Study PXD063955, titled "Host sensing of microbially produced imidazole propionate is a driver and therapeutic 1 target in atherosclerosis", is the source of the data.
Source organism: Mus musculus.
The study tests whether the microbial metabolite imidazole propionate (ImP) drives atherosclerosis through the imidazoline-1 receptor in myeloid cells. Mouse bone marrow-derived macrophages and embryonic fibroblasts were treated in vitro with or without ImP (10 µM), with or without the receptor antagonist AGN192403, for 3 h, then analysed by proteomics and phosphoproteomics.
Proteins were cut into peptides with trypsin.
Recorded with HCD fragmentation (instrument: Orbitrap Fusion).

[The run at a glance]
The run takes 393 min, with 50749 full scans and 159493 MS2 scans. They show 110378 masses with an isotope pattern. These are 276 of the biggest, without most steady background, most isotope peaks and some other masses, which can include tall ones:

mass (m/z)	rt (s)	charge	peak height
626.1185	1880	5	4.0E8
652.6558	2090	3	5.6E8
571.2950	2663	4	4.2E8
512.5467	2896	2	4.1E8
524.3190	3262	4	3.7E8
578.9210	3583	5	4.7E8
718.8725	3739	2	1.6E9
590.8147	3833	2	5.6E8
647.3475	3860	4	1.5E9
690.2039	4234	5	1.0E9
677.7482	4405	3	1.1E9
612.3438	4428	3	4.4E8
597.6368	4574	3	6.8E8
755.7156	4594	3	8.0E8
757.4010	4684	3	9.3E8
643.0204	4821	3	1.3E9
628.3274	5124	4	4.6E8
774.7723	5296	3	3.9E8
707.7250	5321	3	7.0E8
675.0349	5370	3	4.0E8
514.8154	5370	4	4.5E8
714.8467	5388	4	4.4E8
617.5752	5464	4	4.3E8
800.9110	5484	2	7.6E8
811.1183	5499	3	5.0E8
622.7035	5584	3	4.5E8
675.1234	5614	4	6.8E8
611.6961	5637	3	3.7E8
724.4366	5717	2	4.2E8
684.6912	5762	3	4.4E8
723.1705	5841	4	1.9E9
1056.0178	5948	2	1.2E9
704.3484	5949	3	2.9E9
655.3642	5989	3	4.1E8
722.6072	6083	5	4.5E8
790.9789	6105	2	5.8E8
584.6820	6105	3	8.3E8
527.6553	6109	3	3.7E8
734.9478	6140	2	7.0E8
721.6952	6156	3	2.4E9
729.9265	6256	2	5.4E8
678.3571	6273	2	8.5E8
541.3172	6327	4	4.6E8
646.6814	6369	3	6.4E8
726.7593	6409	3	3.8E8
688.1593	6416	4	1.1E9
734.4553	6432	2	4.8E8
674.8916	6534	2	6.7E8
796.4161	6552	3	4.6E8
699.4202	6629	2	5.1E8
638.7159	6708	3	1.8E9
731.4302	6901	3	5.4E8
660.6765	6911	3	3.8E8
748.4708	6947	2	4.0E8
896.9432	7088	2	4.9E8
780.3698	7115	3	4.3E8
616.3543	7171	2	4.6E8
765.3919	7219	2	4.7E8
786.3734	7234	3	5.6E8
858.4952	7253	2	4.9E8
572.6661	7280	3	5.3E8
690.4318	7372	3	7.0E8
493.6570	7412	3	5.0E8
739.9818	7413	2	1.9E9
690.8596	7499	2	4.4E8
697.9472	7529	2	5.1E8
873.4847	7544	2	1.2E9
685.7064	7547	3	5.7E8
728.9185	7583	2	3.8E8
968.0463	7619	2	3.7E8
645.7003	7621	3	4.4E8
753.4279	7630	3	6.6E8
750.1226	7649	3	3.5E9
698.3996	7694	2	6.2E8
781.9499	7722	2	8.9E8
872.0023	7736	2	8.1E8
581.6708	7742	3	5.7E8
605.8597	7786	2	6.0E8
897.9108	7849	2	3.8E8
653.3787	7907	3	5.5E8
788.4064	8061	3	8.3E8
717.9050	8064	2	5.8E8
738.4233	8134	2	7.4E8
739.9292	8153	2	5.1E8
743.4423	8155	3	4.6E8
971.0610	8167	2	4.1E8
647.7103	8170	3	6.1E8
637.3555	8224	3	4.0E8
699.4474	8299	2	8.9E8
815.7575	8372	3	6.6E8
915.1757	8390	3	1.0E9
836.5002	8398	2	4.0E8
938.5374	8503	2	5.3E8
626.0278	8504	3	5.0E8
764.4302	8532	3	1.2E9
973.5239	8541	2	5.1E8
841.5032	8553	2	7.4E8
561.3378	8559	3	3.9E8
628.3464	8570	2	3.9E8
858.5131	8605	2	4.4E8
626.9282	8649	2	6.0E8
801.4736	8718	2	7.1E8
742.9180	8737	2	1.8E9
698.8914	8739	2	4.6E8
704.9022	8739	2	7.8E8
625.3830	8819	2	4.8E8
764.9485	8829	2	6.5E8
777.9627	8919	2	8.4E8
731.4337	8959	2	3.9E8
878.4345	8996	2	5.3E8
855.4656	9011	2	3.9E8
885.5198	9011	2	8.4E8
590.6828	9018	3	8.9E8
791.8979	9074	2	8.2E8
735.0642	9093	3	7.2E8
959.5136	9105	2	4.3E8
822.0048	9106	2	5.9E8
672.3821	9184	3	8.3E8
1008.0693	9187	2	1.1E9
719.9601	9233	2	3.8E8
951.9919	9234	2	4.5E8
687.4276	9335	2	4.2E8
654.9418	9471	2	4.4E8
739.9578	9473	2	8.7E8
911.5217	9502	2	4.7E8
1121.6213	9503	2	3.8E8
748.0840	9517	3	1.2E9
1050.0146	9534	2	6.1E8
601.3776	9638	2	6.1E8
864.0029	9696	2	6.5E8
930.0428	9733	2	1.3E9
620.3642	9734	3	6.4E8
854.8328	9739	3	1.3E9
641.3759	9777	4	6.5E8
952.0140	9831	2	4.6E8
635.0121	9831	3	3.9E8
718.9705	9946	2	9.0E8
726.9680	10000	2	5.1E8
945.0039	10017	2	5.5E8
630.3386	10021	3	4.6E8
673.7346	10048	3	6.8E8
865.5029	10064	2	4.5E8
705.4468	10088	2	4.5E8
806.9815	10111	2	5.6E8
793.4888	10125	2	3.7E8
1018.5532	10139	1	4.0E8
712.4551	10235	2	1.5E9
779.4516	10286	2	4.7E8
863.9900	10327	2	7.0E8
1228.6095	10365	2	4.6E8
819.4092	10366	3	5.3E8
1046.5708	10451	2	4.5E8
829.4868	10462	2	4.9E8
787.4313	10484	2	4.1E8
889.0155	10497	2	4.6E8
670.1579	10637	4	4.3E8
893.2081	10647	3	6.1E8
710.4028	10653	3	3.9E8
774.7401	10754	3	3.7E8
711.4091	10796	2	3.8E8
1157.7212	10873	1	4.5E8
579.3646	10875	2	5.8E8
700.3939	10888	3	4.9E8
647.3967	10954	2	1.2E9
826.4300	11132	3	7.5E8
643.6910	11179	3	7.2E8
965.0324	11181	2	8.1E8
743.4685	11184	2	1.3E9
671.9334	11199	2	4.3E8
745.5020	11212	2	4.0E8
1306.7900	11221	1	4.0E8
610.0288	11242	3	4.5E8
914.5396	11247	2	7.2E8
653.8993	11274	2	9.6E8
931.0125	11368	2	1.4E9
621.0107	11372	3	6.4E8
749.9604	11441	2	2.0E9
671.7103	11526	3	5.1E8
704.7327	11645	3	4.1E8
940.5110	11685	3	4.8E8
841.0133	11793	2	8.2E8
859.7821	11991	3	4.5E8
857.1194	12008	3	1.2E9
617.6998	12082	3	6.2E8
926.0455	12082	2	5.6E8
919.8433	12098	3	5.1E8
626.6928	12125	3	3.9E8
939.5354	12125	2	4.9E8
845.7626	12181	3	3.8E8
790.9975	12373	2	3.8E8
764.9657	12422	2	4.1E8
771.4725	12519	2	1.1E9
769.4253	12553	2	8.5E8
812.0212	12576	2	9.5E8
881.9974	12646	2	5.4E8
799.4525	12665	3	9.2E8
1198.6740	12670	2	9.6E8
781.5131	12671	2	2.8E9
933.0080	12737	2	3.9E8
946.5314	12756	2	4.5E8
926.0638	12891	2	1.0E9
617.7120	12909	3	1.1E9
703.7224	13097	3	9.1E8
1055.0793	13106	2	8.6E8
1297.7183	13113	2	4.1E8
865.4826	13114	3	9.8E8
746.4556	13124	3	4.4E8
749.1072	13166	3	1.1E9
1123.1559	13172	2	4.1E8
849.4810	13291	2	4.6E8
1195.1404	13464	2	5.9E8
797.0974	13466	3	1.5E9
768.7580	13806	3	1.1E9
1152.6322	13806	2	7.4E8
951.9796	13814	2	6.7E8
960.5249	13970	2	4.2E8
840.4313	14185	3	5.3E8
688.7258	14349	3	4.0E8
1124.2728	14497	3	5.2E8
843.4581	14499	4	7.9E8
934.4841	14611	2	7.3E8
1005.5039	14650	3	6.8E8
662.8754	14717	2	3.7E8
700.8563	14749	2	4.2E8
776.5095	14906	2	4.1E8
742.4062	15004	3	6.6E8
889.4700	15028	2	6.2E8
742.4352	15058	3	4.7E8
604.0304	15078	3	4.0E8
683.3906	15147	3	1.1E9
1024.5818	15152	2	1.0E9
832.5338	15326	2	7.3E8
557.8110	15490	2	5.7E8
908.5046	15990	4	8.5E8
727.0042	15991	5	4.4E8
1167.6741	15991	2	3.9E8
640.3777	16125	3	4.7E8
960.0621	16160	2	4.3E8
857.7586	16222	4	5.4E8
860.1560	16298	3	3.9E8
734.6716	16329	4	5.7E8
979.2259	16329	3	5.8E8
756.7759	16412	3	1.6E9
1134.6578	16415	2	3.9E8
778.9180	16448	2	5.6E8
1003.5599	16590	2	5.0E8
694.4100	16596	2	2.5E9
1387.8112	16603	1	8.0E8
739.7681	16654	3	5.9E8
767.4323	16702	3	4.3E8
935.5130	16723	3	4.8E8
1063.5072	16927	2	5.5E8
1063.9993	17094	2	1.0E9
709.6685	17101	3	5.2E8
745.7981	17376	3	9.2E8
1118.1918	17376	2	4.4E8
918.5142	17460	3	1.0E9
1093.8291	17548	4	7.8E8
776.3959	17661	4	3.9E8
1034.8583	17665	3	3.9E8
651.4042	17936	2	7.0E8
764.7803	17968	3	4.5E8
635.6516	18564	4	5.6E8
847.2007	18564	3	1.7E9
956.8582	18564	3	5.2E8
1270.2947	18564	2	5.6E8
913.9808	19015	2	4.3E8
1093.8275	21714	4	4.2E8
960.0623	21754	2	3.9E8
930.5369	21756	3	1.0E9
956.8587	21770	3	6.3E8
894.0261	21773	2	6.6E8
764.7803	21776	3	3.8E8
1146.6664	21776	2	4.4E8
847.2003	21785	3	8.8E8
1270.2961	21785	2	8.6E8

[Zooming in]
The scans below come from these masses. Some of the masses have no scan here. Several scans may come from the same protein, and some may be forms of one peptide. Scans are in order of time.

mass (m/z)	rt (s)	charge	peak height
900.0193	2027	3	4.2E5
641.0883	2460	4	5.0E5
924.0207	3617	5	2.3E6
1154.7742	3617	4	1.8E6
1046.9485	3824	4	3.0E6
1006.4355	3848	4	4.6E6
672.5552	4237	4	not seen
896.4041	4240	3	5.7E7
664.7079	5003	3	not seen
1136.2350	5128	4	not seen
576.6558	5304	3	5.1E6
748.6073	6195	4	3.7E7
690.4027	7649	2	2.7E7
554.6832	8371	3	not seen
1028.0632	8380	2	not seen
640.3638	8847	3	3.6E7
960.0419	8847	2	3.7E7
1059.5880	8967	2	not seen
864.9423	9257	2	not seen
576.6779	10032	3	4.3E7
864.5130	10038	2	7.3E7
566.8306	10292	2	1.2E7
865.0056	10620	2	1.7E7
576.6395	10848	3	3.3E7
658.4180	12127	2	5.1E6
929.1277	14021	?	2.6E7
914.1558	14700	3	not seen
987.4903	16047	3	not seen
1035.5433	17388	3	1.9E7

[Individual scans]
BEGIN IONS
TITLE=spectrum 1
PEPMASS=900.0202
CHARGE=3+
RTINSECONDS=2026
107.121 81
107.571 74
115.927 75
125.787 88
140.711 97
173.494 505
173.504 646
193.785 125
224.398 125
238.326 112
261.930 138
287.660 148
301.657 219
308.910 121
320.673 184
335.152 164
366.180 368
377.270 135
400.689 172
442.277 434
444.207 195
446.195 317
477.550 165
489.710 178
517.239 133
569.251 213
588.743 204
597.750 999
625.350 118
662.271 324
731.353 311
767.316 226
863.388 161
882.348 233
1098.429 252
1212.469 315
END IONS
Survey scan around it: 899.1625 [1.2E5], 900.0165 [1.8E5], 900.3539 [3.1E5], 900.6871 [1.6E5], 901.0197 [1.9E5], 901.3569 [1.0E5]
What each peak is: 335.15: y2 +C(+57.02)R, 569.25: y4 +AY, 442.28: b1 +(+304.21)-H, 301.66: b2(2+) +C(+57.02), 731.35: b3 +E, 366.18: b3(2+), 446.20: b4(2+) +C(+57.02), 489.71: b5(2+) +S, 597.75: b7(2+) +TD, 662.27: b8(2+) +E, 767.32: y6-CH4SO, 882.35: y7-CH4SO, 1098.43: y9-CH4SO, 1212.47: y10-CH4SO, 588.74: b7-H2O(2+)
Proposed sequence: (+304.21)-HC(+57.02)EC(+57.02)STDEVNSEDM(+15.99)DAYC(+57.02)R (0.99)

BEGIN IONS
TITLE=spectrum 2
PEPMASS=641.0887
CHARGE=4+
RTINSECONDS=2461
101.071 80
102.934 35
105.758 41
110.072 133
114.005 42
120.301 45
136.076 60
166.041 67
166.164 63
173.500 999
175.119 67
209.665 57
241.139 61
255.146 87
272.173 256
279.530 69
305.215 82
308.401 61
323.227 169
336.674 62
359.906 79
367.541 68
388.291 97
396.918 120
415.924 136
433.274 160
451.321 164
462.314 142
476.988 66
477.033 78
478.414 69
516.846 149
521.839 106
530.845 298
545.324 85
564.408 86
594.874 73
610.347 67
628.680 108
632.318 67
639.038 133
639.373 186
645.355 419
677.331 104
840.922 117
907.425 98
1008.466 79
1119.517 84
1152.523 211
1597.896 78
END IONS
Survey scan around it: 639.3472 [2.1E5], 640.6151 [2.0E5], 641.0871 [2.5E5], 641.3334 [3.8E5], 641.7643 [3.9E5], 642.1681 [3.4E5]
What each peak is: 175.12: y1 +R, 272.17: y2 +P, 677.33: y5 +FEE, 907.43: y7 +TE, 1008.47: y8 +T, 1152.52: y10 +GS, 462.31: b3(2+) +(+304.21)-K(+304.21)VS, 530.85: b4(2+) +H, 594.87: b5(2+) +Q, 396.92: b5(3+), 415.92: b6(3+) +G, 628.68: b12(3+), 255.15: y2-NH3, 521.84: b4-H2O(2+), 101.07: imm(Q), 110.07: imm(H), 136.08: imm(Y), 305.22: intact tag
Proposed sequence: (+304.21)-K(+304.21)VSHQGYGSTTEFEEPR selected as M+1 (0.99)

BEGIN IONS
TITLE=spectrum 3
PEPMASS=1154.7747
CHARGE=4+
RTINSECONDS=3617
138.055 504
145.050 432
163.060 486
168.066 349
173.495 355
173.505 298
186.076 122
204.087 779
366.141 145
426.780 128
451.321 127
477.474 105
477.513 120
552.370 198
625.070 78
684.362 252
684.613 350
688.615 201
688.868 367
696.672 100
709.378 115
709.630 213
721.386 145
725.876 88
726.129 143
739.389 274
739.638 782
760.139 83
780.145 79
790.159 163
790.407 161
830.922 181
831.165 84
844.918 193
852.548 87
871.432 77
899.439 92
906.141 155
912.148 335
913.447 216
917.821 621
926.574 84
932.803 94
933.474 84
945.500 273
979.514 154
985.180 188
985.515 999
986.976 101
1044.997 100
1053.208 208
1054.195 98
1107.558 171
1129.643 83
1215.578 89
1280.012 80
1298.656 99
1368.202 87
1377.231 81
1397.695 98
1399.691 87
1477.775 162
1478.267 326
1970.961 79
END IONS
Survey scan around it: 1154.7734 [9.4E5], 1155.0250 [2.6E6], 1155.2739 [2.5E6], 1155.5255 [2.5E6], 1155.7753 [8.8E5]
What each peak is: 451.32: y1 +K(+304.21), 552.37: y2 +T, 926.57: y5 +FNL, 852.55: b2 +(+304.21)-K(+304.21)D, 426.78: b2(2+), 721.39: b7(2+), 844.92: b9(2+) +C(+57.02)S, 913.45: b10(2+) +H, 986.98: b11(2+) +F, 138.06: HexNAc fragment oxonium, 168.07: HexNAc-2H2O oxonium, 186.08: HexNAc-H2O oxonium, 204.09: HexNAc oxonium, 366.14: HexHexNAc oxonium, 688.62: Y0(4+), 739.39: Y1(4+), 790.16: Y2(4+), 917.82: Y0(3+), 985.52: Y1(3+), 1053.21: Y2(3+), 1477.78: Y1(2+), 688.87: Y0(4+)+i, 739.64: Y1(4+)+i, 790.41: Y2(4+)+i, 1478.27: Y1(2+)+i
Proposed sequence: (+304.21)-K(+304.21)DTC(+57.02)AQEC(+57.02)SHFN(+1864.63)LTK(+304.21) (0.90)

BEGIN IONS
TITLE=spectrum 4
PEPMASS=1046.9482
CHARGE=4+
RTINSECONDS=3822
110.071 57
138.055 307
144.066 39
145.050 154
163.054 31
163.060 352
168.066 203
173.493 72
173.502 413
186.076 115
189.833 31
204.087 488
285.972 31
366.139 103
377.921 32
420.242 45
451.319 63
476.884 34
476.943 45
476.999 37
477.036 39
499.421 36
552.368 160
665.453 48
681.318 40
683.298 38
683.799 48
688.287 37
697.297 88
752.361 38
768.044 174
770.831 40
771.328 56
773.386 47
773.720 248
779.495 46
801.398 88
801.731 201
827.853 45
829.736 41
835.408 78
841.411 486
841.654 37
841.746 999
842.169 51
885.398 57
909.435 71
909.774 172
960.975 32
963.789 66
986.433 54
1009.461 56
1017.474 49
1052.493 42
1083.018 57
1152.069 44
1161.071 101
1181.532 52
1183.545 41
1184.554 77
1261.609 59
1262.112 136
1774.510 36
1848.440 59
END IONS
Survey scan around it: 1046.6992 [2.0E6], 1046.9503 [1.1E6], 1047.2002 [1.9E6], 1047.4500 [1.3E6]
What each peak is: 451.32: y1 +K(+304.21), 552.37: y2 +T, 665.45: y3 +L, 779.50: y4 +N, 420.24: b1 +(+304.21)-D, 681.32: b3 +TC(+57.02), 752.36: b4 +A, 1009.46: b6 +QE, 697.30: b9(2+) +C(+57.02)SH, 770.83: b10(2+) +F, 827.85: b11(2+) +N, 688.29: b9-H2O(2+), 138.06: HexNAc fragment oxonium, 144.07: HexNAc fragment oxonium, 168.07: HexNAc-2H2O oxonium, 186.08: HexNAc-H2O oxonium, 204.09: HexNAc oxonium, 366.14: HexHexNAc oxonium, 773.72: Y0(3+), 841.41: Y1(3+), 1261.61: Y1(2+), 110.07: imm(H), 771.33: b10(2+)+i, 841.75: Y1(3+)+i, 1262.11: Y1(2+)+i
Proposed sequence: (+304.21)-DTC(+57.02)AQEC(+57.02)SHFN(+1864.63)LTK(+304.21) selected as M+1 (0.90)

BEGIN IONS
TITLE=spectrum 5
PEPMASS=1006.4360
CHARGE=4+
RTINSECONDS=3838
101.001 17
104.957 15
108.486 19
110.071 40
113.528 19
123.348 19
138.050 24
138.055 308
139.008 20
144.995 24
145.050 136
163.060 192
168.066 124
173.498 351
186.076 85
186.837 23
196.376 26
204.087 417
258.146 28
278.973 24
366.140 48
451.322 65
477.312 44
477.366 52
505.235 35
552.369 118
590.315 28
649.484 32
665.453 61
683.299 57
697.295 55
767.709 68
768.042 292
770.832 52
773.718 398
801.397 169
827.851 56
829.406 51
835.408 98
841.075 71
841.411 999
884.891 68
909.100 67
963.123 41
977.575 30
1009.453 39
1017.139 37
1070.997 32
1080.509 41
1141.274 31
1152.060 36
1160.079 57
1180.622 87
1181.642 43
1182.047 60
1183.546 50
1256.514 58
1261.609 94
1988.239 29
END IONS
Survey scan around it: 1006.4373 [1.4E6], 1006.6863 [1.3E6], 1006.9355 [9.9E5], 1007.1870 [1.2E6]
What each peak is: 451.32: y1 +K(+304.21), 552.37: y2 +T, 665.45: y3 +L, 1009.45: b6, 1256.51: b8 +C(+57.02)S, 697.30: b9(2+) +H, 770.83: b10(2+) +F, 827.85: b11(2+) +N, 138.06: HexNAc fragment oxonium, 168.07: HexNAc-2H2O oxonium, 186.08: HexNAc-H2O oxonium, 204.09: HexNAc oxonium, 366.14: HexHexNAc oxonium, 773.72: Y0(3+), 841.41: Y1(3+), 909.10: Y2(3+), 963.12: Y3(3+), 1017.14: Y4(3+), 1160.08: Y0(2+), 1261.61: Y1(2+), 110.07: imm(H)
Proposed sequence: (+304.21)-DTC(+57.02)AQEC(+57.02)SHFN(+1702.58)LTK(+304.21) selected as M+1 (0.90)

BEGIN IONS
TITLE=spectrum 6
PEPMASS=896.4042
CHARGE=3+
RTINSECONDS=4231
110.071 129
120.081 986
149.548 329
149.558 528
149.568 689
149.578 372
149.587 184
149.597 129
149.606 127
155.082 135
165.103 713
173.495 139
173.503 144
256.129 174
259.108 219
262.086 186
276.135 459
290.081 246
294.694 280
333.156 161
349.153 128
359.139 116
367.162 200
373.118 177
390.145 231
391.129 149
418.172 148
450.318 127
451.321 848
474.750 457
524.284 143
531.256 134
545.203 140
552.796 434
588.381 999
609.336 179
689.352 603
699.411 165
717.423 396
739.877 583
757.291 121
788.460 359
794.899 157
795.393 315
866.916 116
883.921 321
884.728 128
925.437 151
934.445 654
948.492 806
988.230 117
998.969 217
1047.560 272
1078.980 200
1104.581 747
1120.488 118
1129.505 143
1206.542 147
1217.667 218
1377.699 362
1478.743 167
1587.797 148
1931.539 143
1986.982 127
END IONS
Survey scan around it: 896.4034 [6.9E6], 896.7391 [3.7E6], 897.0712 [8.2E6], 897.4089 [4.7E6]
What each peak is: 451.32: y1 +K(+304.21), 588.38: y2 +H, 294.69: y2(2+), 717.42: y3 +E, 788.46: y4 +A, 948.49: y5 +C(+57.02), 474.75: y5(2+), 1047.56: y6 +V, 524.28: y6(2+), 1104.58: y7 +G, 552.80: y7(2+), 1217.67: y8 +L, 609.34: y8(2+), 1377.70: y9 +C(+57.02), 689.35: y9(2+), 1478.74: y10 +T, 739.88: y10(2+), 883.92: y12(2+) +C(+57.02)Q, 934.45: y13(2+) +T, 998.97: y14(2+) +E, 1078.98: y15(2+) +C(+57.02), 1129.51: y16(2+) +T, 1206.54: y18(2+) +GP, 276.14: b2 +FQ, 333.16: b3 +G, 531.26: b5 +PT, 699.41: y3-H2O, 794.90: y11-H2O(2+), 795.39: y11-NH3(2+), 925.44: y13-H2O(2+), 259.11: b2-NH3, 155.08: int GP, 256.13: int GPT, 262.09: int TC(+57.02), 290.08: int C(+57.02)E, 359.14: int PTC(+57.02), 373.12: int TC(+57.02)E-H2O, 390.15: int TC(+57.02)Q, 391.13: int TC(+57.02)E, 110.07: imm(H), 120.08: imm(F)
Proposed sequence: FQGPTC(+57.02)ETC(+57.02)QTC(+57.02)LGVC(+57.02)AEHK(+304.21) (0.99)

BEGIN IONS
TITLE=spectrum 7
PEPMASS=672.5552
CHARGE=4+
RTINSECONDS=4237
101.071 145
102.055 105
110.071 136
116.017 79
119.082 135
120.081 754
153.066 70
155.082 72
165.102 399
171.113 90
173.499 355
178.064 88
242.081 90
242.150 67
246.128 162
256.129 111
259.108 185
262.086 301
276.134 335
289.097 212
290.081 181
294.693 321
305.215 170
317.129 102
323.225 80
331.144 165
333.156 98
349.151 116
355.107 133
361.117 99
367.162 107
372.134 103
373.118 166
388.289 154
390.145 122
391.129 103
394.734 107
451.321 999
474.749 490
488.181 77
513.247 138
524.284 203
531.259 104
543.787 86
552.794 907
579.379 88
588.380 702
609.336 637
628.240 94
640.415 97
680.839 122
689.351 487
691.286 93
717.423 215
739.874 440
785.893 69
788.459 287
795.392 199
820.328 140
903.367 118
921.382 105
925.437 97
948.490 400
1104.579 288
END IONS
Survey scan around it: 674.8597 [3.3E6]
The same neutral mass as scan 6, in a different charge state and at about the same time. Shared peaks include scan 6's y5, y5(2+), y6(2+), y7, y7(2+), y8(2+), y9(2+) and y10(2+).
What each peak is: 451.32: y1 +K(+304.21), 588.38: y2 +H, 294.69: y2(2+), 717.42: y3 +E, 788.46: y4 +A, 394.73: y4(2+), 948.49: y5 +C(+57.02), 474.75: y5(2+), 524.28: y6(2+) +V, 1104.58: y7 +G, 552.79: y7(2+), 609.34: y8(2+) +L, 689.35: y9(2+) +C(+57.02), 739.87: y10(2+) +T, 276.13: b2 +FQ, 333.16: b3 +G, 531.26: b5 +PT, 691.29: b6 +C(+57.02), 820.33: b7 +E, 921.38: b8 +T, 543.79: y7-H2O(2+), 680.84: y9-NH3(2+), 795.39: y11-NH3(2+), 925.44: y13-H2O(2+), 259.11: b2-NH3, 513.25: b5-H2O, 903.37: b8-H2O, 155.08: int GP, 171.11: int LG, 256.13: int GPT, 262.09: int TC(+57.02), 289.10: int C(+57.02)Q, 290.08: int C(+57.02)E, 317.13: int GVC(+57.02), 331.14: int C(+57.02)LG, 361.12: int C(+57.02)AE, 372.13: int TC(+57.02)Q-H2O, 373.12: int TC(+57.02)E-H2O, 390.15: int TC(+57.02)Q, 391.13: int TC(+57.02)E, 488.18: int PTC(+57.02)E, 101.07: imm(Q), 102.06: imm(E), 110.07: imm(H), 120.08: imm(F), 305.22: intact tag
Proposed sequence: FQGPTC(+57.02)ETC(+57.02)QTC(+57.02)LGVC(+57.02)AEHK(+304.21) (0.99)

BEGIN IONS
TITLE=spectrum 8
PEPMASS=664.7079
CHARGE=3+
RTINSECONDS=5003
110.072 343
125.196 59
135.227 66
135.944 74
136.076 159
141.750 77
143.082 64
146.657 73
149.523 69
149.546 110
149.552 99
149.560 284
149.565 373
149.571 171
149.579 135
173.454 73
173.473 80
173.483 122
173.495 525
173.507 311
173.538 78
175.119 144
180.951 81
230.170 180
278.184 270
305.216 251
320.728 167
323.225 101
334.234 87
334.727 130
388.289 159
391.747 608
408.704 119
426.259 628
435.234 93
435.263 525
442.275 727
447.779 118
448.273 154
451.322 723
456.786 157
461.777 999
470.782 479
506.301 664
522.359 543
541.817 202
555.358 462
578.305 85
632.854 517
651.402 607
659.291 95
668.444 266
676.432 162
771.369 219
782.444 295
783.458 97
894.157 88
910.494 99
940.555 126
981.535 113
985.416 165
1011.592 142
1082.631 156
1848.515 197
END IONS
What each peak is: 451.32: y1 +K(+304.21), 522.36: y2 +A, 651.40: y3 +E, 782.44: y4 +M, 910.49: y5 +Q, 981.54: y6 +A, 442.28: b1 +(+304.21)-H, 555.36: b2 +I, 278.18: b2(2+), 668.44: b3 +I, 334.73: b3(2+), 391.75: b4(2+) +N, 435.26: b5(2+) +S, 940.56: b6 +A, 470.78: b6(2+), 1011.59: b7 +A, 506.30: b7(2+), 1082.63: b8 +A, 541.82: b8(2+), 426.26: b5-H2O(2+), 461.78: b6-H2O(2+), 143.08: int AA, 110.07: imm(H), 305.22: intact tag
Proposed sequence: (+304.21)-HIINSAAAQMEAK(+304.21) (0.90)

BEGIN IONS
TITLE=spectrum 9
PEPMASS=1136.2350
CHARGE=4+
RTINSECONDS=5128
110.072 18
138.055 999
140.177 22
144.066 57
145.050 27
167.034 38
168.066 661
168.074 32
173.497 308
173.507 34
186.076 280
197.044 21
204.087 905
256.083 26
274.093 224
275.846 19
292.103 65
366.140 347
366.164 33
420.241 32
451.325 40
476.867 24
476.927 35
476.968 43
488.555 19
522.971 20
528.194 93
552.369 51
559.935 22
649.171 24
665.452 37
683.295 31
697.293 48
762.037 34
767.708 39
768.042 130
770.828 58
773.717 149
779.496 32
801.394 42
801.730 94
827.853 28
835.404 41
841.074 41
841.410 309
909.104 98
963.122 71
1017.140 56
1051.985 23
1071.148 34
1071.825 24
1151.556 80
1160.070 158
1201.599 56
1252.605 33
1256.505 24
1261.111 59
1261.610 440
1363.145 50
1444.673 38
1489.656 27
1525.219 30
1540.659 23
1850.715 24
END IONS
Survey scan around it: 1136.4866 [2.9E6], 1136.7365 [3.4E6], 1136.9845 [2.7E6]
What each peak is: 451.33: y1 +K(+304.21), 552.37: y2 +T, 665.45: y3 +L, 779.50: y4 +N, 420.24: b1 +(+304.21)-D, 697.29: b9(2+), 1540.66: b10 +F, 770.83: b10(2+), 827.85: b11(2+) +N, 138.06: HexNAc fragment oxonium, 144.07: HexNAc fragment oxonium, 168.07: HexNAc-2H2O oxonium, 186.08: HexNAc-H2O oxonium, 204.09: HexNAc oxonium, 366.14: HexHexNAc oxonium, 528.19: Hex2HexNAc oxonium, 773.72: Y0(3+), 841.41: Y1(3+), 909.10: Y2(3+), 963.12: Y3(3+), 1017.14: Y4(3+), 1071.15: Y5(3+), 1160.07: Y0(2+), 1261.61: Y1(2+), 1363.15: Y2(2+), 1525.22: Y4(2+), 110.07: imm(H)
Proposed sequence: (+304.21)-DTC(+57.02)AQEC(+57.02)SHFNLTK(+304.21), glycosylated (about 2223 Da of glycan, composition uncertain) (0.90)

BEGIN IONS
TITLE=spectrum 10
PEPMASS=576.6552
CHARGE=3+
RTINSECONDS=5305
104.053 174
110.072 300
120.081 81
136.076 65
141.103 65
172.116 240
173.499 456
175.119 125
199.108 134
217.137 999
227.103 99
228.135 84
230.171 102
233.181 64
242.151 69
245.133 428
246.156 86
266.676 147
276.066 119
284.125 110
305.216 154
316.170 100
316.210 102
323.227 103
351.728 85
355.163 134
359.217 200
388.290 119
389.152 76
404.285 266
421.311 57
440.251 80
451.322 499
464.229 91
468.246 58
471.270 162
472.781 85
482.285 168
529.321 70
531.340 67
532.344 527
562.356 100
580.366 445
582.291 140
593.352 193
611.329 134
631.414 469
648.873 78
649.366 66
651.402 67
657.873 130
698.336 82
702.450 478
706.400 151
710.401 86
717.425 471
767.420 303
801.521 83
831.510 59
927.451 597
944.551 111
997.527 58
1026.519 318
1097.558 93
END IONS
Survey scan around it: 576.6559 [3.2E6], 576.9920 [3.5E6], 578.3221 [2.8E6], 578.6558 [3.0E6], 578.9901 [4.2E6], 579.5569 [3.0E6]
What each peak is: 175.12: y1 +R, 246.16: y2 +A, 482.29: y4 +HV, 611.33: y5 +E, 710.40: y6 +V, 767.42: y7 +G, 927.45: y8 +C(+57.02), 464.23: y8(2+), 1026.52: y9 +V, 1097.56: y10 +A, 404.29: b1 +(+304.21)-V, 532.34: b2 +Q, 631.41: b3 +V, 702.45: b4 +A, 801.52: b5 +V, 110.07: imm(H), 305.22: intact tag
Proposed sequence: (+304.21)-VQVAVC(+57.02)GVEHVAR (0.99)

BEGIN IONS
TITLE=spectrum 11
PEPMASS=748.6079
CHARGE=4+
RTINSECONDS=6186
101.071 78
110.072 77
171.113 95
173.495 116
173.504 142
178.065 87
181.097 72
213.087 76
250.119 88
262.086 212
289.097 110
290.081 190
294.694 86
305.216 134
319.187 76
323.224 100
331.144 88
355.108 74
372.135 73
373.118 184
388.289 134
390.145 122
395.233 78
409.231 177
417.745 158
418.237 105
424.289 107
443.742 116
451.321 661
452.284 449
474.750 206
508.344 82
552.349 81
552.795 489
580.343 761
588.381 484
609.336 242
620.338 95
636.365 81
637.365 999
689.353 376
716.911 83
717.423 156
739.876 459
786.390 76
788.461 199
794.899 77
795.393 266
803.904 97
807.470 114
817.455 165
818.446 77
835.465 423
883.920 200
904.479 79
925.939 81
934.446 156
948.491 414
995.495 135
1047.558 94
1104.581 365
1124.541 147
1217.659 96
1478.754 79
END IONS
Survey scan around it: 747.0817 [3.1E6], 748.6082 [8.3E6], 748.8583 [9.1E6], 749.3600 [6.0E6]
Relative to scan 7, this peptide measures about 304.21 Da heavier. The peaks in common include that scan's y4, y5, y5(2+), y7, y7(2+), y8(2+), y9(2+) and y10(2+). Shifted by that mass: that scan's b2 to 580.34, b3 to 637.37, b5 to 835.47, b6 to 995.50, b7 to 1124.54.
What each peak is: 451.32: y1 +K(+304.21), 588.38: y2 +H, 294.69: y2(2+), 717.42: y3 +E, 788.46: y4 +A, 948.49: y5 +C(+57.02), 474.75: y5(2+), 1047.56: y6 +V, 1104.58: y7 +G, 552.80: y7(2+), 1217.66: y8 +L, 609.34: y8(2+), 689.35: y9(2+) +C(+57.02), 1478.75: y10 +T, 739.88: y10(2+), 803.90: y11(2+) +Q, 883.92: y12(2+) +C(+57.02), 934.45: y13(2+) +T, 452.28: b1 +(+304.21)-F, 580.34: b2 +Q, 637.37: b3 +G, 835.47: b5 +PT, 995.50: b6 +C(+57.02), 1124.54: b7 +E, 794.90: y11-H2O(2+), 795.39: y11-NH3(2+), 925.94: y13-NH3(2+), 620.34: b3-NH3, 817.46: b5-H2O, 818.45: b5-NH3, 424.29: a1, 552.35: a2, 807.47: a5, 171.11: int LG, 262.09: int TC(+57.02), 289.10: int C(+57.02)Q, 290.08: int C(+57.02)E, 331.14: int C(+57.02)LG, 372.14: int TC(+57.02)Q-H2O, 390.15: int TC(+57.02)Q, 101.07: imm(Q), 110.07: imm(H), 305.22: intact tag
Proposed sequence: (+304.21)-FQGPTC(+57.02)ETC(+57.02)QTC(+57.02)LGVC(+57.02)AEHK(+304.21) (0.99)

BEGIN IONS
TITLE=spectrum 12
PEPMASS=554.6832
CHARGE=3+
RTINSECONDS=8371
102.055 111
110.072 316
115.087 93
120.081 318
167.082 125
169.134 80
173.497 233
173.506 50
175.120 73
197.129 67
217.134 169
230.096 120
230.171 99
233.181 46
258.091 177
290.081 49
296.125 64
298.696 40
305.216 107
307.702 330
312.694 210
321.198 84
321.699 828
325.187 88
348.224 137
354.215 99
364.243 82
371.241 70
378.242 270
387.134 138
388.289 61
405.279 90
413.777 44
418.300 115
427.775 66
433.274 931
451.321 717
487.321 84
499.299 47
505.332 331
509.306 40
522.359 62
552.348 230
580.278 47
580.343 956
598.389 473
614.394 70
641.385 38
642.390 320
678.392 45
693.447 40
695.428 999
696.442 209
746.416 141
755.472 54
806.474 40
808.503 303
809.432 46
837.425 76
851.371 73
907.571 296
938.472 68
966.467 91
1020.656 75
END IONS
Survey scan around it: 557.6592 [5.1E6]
What each peak is: 175.12: y1 +R, 371.24: y3 +PV, 499.30: y4 +Q, 695.43: y6 +PV, 808.50: y7 +L, 907.57: y8 +V, 1020.66: y9 +L, 418.30: b1 +(+304.21)-I, 505.33: b2 +S, 642.39: b3 +H, 321.70: b3(2+), 755.47: b4 +L, 378.24: b4(2+), 427.78: b5(2+) +V, 354.22: y3-NH3, 678.39: y6-NH3, 487.32: b2-H2O, 312.69: b3-H2O(2+), 614.39: a3, 325.19: int PVQ, 110.07: imm(H), 305.22: intact tag
Proposed sequence: (+304.21)-ISHLVLPVQPVR (0.99)

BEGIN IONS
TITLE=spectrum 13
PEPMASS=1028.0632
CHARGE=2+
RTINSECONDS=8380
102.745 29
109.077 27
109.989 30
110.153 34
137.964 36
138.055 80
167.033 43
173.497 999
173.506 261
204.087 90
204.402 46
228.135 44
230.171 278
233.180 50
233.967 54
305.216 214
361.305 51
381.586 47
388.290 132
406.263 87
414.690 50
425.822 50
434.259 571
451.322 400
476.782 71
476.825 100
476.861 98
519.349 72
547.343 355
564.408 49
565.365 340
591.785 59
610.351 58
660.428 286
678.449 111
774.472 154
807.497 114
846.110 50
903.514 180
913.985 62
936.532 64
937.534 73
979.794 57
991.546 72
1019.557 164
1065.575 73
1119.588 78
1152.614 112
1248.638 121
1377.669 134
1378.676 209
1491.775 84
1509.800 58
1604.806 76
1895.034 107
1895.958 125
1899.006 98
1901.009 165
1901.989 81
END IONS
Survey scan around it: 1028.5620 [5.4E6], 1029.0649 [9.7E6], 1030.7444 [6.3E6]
What each peak is: 451.32: y1 +K(+304.21), 565.37: y2 +N, 678.45: y3 +I, 807.50: y4 +E, 936.53: y5 +E, 1065.58: y6 +E, 1152.61: y7 +S, 434.26: b1 +(+304.21)-E, 547.34: b2 +L, 660.43: b3 +L, 774.47: b4 +N, 903.51: b5 +E, 1119.59: b7 +SE, 1248.64: b8 +E, 1377.67: b9 +E, 1604.81: b11 +IN, 1378.68: y9-NH3, 406.26: a1, 519.35: a2, 1019.56: precursor-NH3(2+), 228.14: int LN, 305.22: intact tag, 937.53: y5+i
Proposed sequence: (+304.21)-ELLNESEEEINK(+304.21) (0.99)

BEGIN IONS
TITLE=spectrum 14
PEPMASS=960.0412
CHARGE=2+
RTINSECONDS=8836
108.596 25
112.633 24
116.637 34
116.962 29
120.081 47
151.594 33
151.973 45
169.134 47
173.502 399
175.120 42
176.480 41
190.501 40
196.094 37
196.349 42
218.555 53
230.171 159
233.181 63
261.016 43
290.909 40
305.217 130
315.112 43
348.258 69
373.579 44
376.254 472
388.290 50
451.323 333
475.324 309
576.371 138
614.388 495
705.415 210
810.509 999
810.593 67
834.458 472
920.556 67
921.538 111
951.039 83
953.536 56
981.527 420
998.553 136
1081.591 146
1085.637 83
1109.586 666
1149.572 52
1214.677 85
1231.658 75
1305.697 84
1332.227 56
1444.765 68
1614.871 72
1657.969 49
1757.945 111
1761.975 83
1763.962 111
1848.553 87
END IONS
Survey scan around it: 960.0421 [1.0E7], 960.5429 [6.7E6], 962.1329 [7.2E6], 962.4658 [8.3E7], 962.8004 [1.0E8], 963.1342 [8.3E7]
What each peak is: 451.32: y1 +K(+304.21), 614.39: y2 +Y, 810.51: y4 +PV, 1085.64: y6 +FQ, 1214.68: y7 +E, 1444.77: y9 +TE, 376.25: b1 +(+304.21)-A, 475.32: b2 +V, 576.37: b3 +T, 705.42: b4 +E, 834.46: b5 +E, 981.53: b6 +F, 1109.59: b7 +Q, 921.54: y5-NH3, 348.26: a1, 953.54: a6, 1081.59: a7, 951.04: precursor-H2O(2+), 120.08: imm(F), 305.22: intact tag
Proposed sequence: (+304.21)-AVTEEFQPVYK(+304.21) (0.99)

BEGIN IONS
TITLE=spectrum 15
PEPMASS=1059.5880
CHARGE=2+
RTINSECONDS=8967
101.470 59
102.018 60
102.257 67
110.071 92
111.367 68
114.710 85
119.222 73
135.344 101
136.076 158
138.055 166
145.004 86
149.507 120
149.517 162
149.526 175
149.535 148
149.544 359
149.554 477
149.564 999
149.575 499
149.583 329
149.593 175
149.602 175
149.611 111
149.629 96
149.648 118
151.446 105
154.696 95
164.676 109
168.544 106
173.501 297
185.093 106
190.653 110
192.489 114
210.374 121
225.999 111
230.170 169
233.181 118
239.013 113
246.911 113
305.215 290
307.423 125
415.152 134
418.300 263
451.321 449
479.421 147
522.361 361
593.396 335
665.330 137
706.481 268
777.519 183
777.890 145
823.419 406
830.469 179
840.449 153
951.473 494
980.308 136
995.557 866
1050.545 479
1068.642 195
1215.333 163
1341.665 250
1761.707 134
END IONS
What each peak is: 451.32: y1 +K(+304.21), 522.36: y2 +A, 593.40: y3 +A, 706.48: y4 +I, 777.52: y5 +A, 1068.64: y7 +YQ, 823.42: b5, 951.47: b6 +Q, 1050.55: b7 +V, 1341.67: b9 +YQ, 136.08: imm(Y), 305.22: intact tag
Proposed sequence: (+304.21)-NSTTDQVYQAIAAK(+304.21) (0.99)

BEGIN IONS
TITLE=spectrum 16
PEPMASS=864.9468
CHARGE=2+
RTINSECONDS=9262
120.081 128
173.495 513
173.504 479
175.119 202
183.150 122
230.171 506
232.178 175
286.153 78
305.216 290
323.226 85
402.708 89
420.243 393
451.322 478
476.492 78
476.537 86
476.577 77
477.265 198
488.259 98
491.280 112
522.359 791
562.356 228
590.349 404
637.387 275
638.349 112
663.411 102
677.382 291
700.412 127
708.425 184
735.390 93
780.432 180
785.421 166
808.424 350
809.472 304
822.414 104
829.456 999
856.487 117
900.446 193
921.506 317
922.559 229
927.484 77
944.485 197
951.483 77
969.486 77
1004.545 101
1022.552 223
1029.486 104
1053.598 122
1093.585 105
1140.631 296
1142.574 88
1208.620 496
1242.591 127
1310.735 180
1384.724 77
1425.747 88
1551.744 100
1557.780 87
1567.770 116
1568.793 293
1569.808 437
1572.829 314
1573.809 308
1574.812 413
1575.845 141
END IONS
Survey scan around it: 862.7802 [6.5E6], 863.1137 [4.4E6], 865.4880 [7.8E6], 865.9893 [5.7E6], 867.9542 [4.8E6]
What each peak is: 175.12: y1 +R, 488.26: y4 +GQQ, 700.41: y6 +LV, 829.46: y7 +E, 944.49: y8 +N(+0.98), 491.28: b2 +(+304.21)-GE, 638.35: b3 +F, 785.42: b4 +F, 900.45: b5 +N(+0.98), 1029.49: b6 +E, 1142.57: b7 +L, 286.15: y2-NH3, 120.08: imm(F), 305.22: intact tag
Proposed sequence: (+304.21)-GEFFN(+0.98)ELVGQQR (0.99)

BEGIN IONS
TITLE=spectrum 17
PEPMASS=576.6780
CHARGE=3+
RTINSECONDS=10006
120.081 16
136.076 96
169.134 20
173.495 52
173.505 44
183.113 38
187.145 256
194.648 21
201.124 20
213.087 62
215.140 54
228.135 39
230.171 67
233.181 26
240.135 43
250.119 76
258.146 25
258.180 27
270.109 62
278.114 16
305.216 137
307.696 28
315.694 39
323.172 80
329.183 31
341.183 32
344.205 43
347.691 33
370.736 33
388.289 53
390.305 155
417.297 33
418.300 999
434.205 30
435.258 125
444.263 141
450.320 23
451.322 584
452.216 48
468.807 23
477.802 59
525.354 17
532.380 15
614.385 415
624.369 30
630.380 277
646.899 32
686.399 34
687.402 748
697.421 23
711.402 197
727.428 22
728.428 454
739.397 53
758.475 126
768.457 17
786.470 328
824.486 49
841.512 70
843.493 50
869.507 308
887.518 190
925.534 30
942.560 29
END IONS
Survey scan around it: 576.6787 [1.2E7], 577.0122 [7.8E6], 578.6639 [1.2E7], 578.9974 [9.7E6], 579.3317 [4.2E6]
What each peak is: 451.32: y1 +K(+304.21), 614.39: y2 +Y, 307.70: y2(2+), 728.43: y3 +N, 841.51: y4 +I, 942.56: y5 +T, 418.30: b1 +(+304.21)-L, 630.38: b3 +PD, 687.40: b4 +G, 786.47: b5 +V, 887.52: b6 +T, 711.40: y3-NH3, 824.49: y4-NH3, 925.53: y5-NH3, 768.46: b5-H2O, 869.51: b6-H2O, 390.31: a1, 758.48: a5, 183.11: int VT-H2O, 187.15: int TI-CO, 201.12: int VT, 213.09: int PD, 215.14: int TI, 228.14: int IN, 240.14: int GVT-H2O, 250.12: int NY-CO, 258.15: int GVT, 270.11: int PDG, 278.11: int NY, 329.18: int TIN, 136.08: imm(Y), 305.22: intact tag
Proposed sequence: (+304.21)-LPDGVTINYK(+304.21) (0.99)

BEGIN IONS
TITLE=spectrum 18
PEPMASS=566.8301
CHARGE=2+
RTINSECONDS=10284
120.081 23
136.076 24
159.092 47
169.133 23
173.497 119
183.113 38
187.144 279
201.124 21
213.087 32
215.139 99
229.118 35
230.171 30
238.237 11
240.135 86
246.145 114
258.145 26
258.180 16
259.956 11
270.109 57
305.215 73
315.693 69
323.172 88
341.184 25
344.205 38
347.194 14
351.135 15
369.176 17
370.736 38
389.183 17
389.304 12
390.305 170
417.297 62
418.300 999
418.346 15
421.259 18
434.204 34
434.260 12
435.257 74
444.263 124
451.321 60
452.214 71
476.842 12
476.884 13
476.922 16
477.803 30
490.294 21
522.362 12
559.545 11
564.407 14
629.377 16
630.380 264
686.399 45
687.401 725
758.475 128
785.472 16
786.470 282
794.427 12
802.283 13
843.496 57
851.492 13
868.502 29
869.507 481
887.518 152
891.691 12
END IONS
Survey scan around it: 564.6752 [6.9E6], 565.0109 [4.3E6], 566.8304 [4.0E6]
Relative to scan 17, this peptide measures about 595.37 Da lighter. The peaks in common include scan 17's b1, b3, b4, b5 and b6. Moved by the same mass: scan 17's y4 to 246.15 (y2 here), y5 to 347.19 (y3 here).
What each peak is: 246.15: y2 +IN, 347.19: y3 +T, 418.30: b1 +(+304.21)-L, 630.38: b3 +PD, 687.40: b4 +G, 786.47: b5 +V, 887.52: b6 +T, 229.12: y2-NH3, 869.51: b6-H2O, 390.31: a1, 758.48: a5, 183.11: int VT-H2O, 187.14: int TI-CO, 201.12: int VT, 213.09: int PD, 215.14: int TI, 240.14: int GVT-H2O, 258.15: int GVT, 270.11: int PDG, 369.18: int PDGV, 305.22: intact tag
Proposed sequence: (+304.21)-LPDGVTIN (0.95)

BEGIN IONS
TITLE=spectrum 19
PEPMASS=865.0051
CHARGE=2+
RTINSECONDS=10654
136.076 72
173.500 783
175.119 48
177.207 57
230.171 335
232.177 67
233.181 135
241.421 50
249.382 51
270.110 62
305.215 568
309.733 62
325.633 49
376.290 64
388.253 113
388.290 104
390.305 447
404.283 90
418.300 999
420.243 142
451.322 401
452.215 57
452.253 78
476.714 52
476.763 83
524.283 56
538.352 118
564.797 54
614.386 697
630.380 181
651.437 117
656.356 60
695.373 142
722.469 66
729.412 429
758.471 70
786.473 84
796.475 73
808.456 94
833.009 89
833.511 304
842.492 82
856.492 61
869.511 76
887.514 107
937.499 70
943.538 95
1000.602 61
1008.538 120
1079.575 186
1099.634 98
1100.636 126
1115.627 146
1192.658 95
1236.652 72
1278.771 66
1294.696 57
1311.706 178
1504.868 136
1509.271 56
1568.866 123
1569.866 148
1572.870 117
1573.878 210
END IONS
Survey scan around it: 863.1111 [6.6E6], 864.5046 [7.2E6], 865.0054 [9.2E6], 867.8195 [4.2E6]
Against scan 17, the neutral mass is about 0.98 Da heavier. Shared peaks include that scan's b1, b3, b5, b6, y1 and y2. Shifted by that mass: that scan's y3 to 729.41, y4 to 842.49, y5 to 943.54.
What each peak is: 451.32: y1 +K(+304.21), 614.39: y2 +Y, 729.41: y3 +N(+0.98), 842.49: y4 +I, 943.54: y5 +T, 1099.63: y7 +GV, 1311.71: y9 +PD, 656.36: y9(2+), 418.30: b1 +(+304.21)-L, 630.38: b3 +PD, 786.47: b5 +GV, 887.51: b6 +T, 1000.60: b7 +I, 1115.63: b8 +N(+0.98), 1294.70: y9-NH3, 869.51: b6-H2O, 390.31: a1, 758.47: a5, 856.49: precursor-NH3(2+), 270.11: int PDG, 136.08: imm(Y), 305.22: intact tag, 1100.64: y7+i
Proposed sequence: (+304.21)-LPDGVTIN(+0.98)YK(+304.21) (0.99)

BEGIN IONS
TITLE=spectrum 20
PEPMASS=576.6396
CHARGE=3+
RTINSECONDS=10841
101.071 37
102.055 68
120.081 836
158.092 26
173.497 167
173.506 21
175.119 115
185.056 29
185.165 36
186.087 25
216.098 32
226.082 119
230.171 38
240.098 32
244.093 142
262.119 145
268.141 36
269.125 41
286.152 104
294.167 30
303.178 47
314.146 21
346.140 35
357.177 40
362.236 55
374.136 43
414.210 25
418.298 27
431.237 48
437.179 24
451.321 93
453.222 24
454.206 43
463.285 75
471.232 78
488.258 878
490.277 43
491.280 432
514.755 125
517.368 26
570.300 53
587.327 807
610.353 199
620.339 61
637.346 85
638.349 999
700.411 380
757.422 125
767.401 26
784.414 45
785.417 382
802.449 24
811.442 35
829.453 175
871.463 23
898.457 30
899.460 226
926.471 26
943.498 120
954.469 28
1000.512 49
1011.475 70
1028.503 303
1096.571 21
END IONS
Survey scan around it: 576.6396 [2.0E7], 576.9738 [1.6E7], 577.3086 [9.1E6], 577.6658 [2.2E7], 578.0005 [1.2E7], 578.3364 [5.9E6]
Relative to scan 16, this peptide measures about 0.98 Da lighter. Shared peaks include scan 16's b2, b3, b4, y1, y4, y6 and y7. Moved by the same mass: scan 16's b5 to 899.46, b6 to 1028.50, y8 to 943.50.
What each peak is: 175.12: y1 +R, 303.18: y2 +Q, 431.24: y3 +Q, 488.26: y4 +G, 587.33: y5 +V, 294.17: y5(2+), 700.41: y6 +L, 829.45: y7 +E, 943.50: y8 +N, 362.24: b1 +(+304.21)-G, 491.28: b2 +E, 638.35: b3 +F, 785.42: b4 +F, 899.46: b5 +N, 1028.50: b6 +E, 158.09: y1-NH3, 286.15: y2-NH3, 414.21: y3-NH3, 471.23: y4-NH3, 570.30: y5-NH3, 811.44: y7-H2O, 926.47: y8-NH3, 620.34: b3-H2O, 767.40: b4-H2O, 1011.48: b6-NH3, 463.29: a2, 610.35: a3, 757.42: a4, 871.46: a5, 1000.51: a6, 186.09: int GQ, 216.10: int NE-CO, 226.08: int NE-H2O, 244.09: int NE, 262.12: int FN, 314.15: int GQQ, 357.18: int NEL, 101.07: imm(Q), 102.06: imm(E), 120.08: imm(F)
Proposed sequence: (+304.21)-GEFFNELVGQQR (0.99)

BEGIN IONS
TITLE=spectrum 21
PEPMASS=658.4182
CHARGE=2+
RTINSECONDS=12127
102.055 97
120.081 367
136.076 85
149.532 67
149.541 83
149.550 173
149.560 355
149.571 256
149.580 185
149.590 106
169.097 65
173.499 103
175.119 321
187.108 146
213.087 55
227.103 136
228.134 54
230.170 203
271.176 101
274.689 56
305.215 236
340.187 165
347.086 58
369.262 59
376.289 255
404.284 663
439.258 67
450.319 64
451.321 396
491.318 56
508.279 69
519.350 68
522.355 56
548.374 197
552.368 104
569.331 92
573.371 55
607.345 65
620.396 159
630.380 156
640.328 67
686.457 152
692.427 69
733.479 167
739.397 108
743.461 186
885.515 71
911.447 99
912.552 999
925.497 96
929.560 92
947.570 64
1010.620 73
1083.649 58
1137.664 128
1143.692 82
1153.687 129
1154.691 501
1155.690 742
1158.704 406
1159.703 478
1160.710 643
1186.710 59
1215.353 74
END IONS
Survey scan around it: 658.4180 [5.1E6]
What each peak is: 175.12: y1 +R, 573.37: y5, 686.46: y6 +I, 912.55: y8 +PE, 404.28: b1 +(+304.21)-V, 630.38: b3 +PE, 743.46: b4 +I, 929.56: b6 +VS, 271.18: y2-NH3, 369.26: y3-H2O, 1010.62: b7-H2O, 376.29: a1, 340.19: int PEI, 439.26: int PEIV, 102.06: imm(E), 305.22: intact tag
Proposed sequence: (+304.21)-VPEIVSVLR (0.99)

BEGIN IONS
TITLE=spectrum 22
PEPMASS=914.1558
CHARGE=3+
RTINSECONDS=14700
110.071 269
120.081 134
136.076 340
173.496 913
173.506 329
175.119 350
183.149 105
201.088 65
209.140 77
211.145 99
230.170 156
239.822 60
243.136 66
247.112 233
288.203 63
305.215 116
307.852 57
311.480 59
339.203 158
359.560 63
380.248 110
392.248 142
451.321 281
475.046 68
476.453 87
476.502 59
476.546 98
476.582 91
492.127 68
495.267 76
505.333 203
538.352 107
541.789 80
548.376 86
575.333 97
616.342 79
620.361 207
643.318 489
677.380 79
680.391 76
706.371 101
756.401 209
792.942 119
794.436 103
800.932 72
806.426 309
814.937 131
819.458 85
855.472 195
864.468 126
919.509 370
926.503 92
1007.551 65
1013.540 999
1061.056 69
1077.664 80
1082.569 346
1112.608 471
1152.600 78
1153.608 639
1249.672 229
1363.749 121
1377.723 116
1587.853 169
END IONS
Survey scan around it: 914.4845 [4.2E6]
What each peak is: 175.12: y1 +R, 643.32: y7, 756.40: y8 +L, 855.47: y9 +V, 926.50: y10 +A, 1013.54: y11 +S, 1112.61: y12 +V, 1249.67: y13 +H, 1377.72: y14 +Q, 1587.85: y16 +PL, 794.44: y16(2+), 1061.06: y21(2+), 392.25: b1 +(+304.21)-S, 505.33: b2 +I, 620.36: b3 +N(+0.98), 677.38: b4 +G, 806.43: b5 +E, 919.51: b6 +L, 1082.57: b7 +Y, 1153.61: b8 +A, 1363.75: b10 +PL, 814.94: b12(2+) +QH, 864.47: b13(2+) +V, 183.15: int PL-CO, 211.15: int PL, 243.14: int EL, 339.20: int PLQ, 575.33: int PLQHV, 110.07: imm(H), 136.08: imm(Y), 305.22: intact tag
Proposed sequence: (+304.21)-SIN(+0.98)GELYAPLQHVSAVLPGGAADR (0.99)

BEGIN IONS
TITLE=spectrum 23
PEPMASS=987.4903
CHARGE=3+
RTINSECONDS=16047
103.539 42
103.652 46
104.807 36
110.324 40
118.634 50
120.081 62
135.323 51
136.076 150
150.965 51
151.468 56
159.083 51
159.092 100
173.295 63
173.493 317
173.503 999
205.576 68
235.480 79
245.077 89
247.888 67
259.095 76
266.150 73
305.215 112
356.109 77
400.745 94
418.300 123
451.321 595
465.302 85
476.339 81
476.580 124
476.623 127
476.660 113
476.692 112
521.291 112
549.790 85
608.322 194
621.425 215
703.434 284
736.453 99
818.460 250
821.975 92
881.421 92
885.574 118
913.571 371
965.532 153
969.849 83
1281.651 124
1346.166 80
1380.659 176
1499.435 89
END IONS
What each peak is: 451.32: y1 +K(+304.21), 621.43: y3 +GI, 736.45: y4 +D, 1281.65: y9, 521.29: b2 +(+304.21)-ES, 608.32: b3 +S, 818.46: b5 +PL, 965.53: b6 +F, 1380.66: b10, 120.08: imm(F), 159.09: imm(W), 305.22: intact tag
Proposed sequence: (+304.21)-ESSPLFDDGQLWGEETEDGIK(+304.21) (0.90)

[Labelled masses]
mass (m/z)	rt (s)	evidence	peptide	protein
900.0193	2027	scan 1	(+304.21)-HC(+57.02)EC(+57.02)STDEVNSEDM(+15.99)DAYC(+57.02)R	Itgb1
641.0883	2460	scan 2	(+304.21)-K(+304.21)VSHQGYGSTTEFEEPR selected as M+1	Lrpap1
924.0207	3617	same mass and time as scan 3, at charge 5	(+304.21)-K(+304.21)DTC(+57.02)AQEC(+57.02)SHFN(+1864.63)LTK(+304.21)	Itgb1
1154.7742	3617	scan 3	(+304.21)-K(+304.21)DTC(+57.02)AQEC(+57.02)SHFN(+1864.63)LTK(+304.21)	Itgb1
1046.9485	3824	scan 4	(+304.21)-DTC(+57.02)AQEC(+57.02)SHFN(+1864.63)LTK(+304.21) selected as M+1	Itgb1
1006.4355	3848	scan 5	(+304.21)-DTC(+57.02)AQEC(+57.02)SHFN(+1702.58)LTK(+304.21) selected as M+1	Itgb1
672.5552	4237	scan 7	FQGPTC(+57.02)ETC(+57.02)QTC(+57.02)LGVC(+57.02)AEHK(+304.21)	Itgb1
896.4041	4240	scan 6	FQGPTC(+57.02)ETC(+57.02)QTC(+57.02)LGVC(+57.02)AEHK(+304.21)	Itgb1
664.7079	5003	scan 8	(+304.21)-HIINSAAAQMEAK(+304.21)	Mroh1
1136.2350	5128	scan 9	(+304.21)-DTC(+57.02)AQEC(+57.02)SHFNLTK(+304.21) carrying about 2223 Da of N-glycan of unsettled composition	Itgb1
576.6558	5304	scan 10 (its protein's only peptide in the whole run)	(+304.21)-VQVAVC(+57.02)GVEHVAR	Fam185a (rests on one peptide)
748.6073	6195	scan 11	(+304.21)-FQGPTC(+57.02)ETC(+57.02)QTC(+57.02)LGVC(+57.02)AEHK(+304.21)	Itgb1
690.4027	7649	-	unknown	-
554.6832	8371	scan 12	(+304.21)-ISHLVLPVQPVR	Tor1aip2
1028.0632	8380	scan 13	(+304.21)-ELLNESEEEINK(+304.21)	Ndc80
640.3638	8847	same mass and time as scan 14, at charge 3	(+304.21)-AVTEEFQPVYK(+304.21)	Itgb1
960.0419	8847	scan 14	(+304.21)-AVTEEFQPVYK(+304.21)	Itgb1
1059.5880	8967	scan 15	(+304.21)-NSTTDQVYQAIAAK(+304.21)	Snx27
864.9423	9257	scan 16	(+304.21)-GEFFN(+0.98)ELVGQQR	Itgb1
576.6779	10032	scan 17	(+304.21)-LPDGVTINYK(+304.21)	Itgb1
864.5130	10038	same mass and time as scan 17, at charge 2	(+304.21)-LPDGVTINYK(+304.21)	Itgb1
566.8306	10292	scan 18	(+304.21)-LPDGVTIN	Itgb1
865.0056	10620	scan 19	(+304.21)-LPDGVTIN(+0.98)YK(+304.21)	Itgb1
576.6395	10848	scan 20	(+304.21)-GEFFNELVGQQR	Itgb1
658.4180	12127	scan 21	(+304.21)-VPEIVSVLR	Mroh1
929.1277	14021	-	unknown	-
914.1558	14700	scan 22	(+304.21)-SIN(+0.98)GELYAPLQHVSAVLPGGAADR	Snx27
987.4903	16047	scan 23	(+304.21)-ESSPLFDDGQLWGEETEDGIK(+304.21)	Ndc80
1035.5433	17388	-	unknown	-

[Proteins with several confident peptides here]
- Scans 1, 3, 4, 5, 6, 7, 9, 11, 14, 16, 17, 18, 19 and 20: 8 peptides of Integrin beta-1 (Itgb1, P09055). These scans cover residues 229-240, 336-346, 389-398, 499-517, 625-644 and 658-672 of its 798 residues.
- Scans 8 and 21: 2 peptides of Maestro heat-like repeat-containing protein family member 1 (Mroh1, E0CZ22). These scans cover residues 375-387 and 1091-1099 of its 1640 residues.
- Scans 13 and 23: 2 peptides of Kinetochore protein NDC80 homolog (Ndc80, Q9D0F1). These scans cover residues 200-220 and 463-474 of its 642 residues.
- Scans 15 and 22: 2 peptides of Sorting nexin-27 (Snx27, Q3UHD6). These scans cover residues 67-90 and 292-305 of its 539 residues.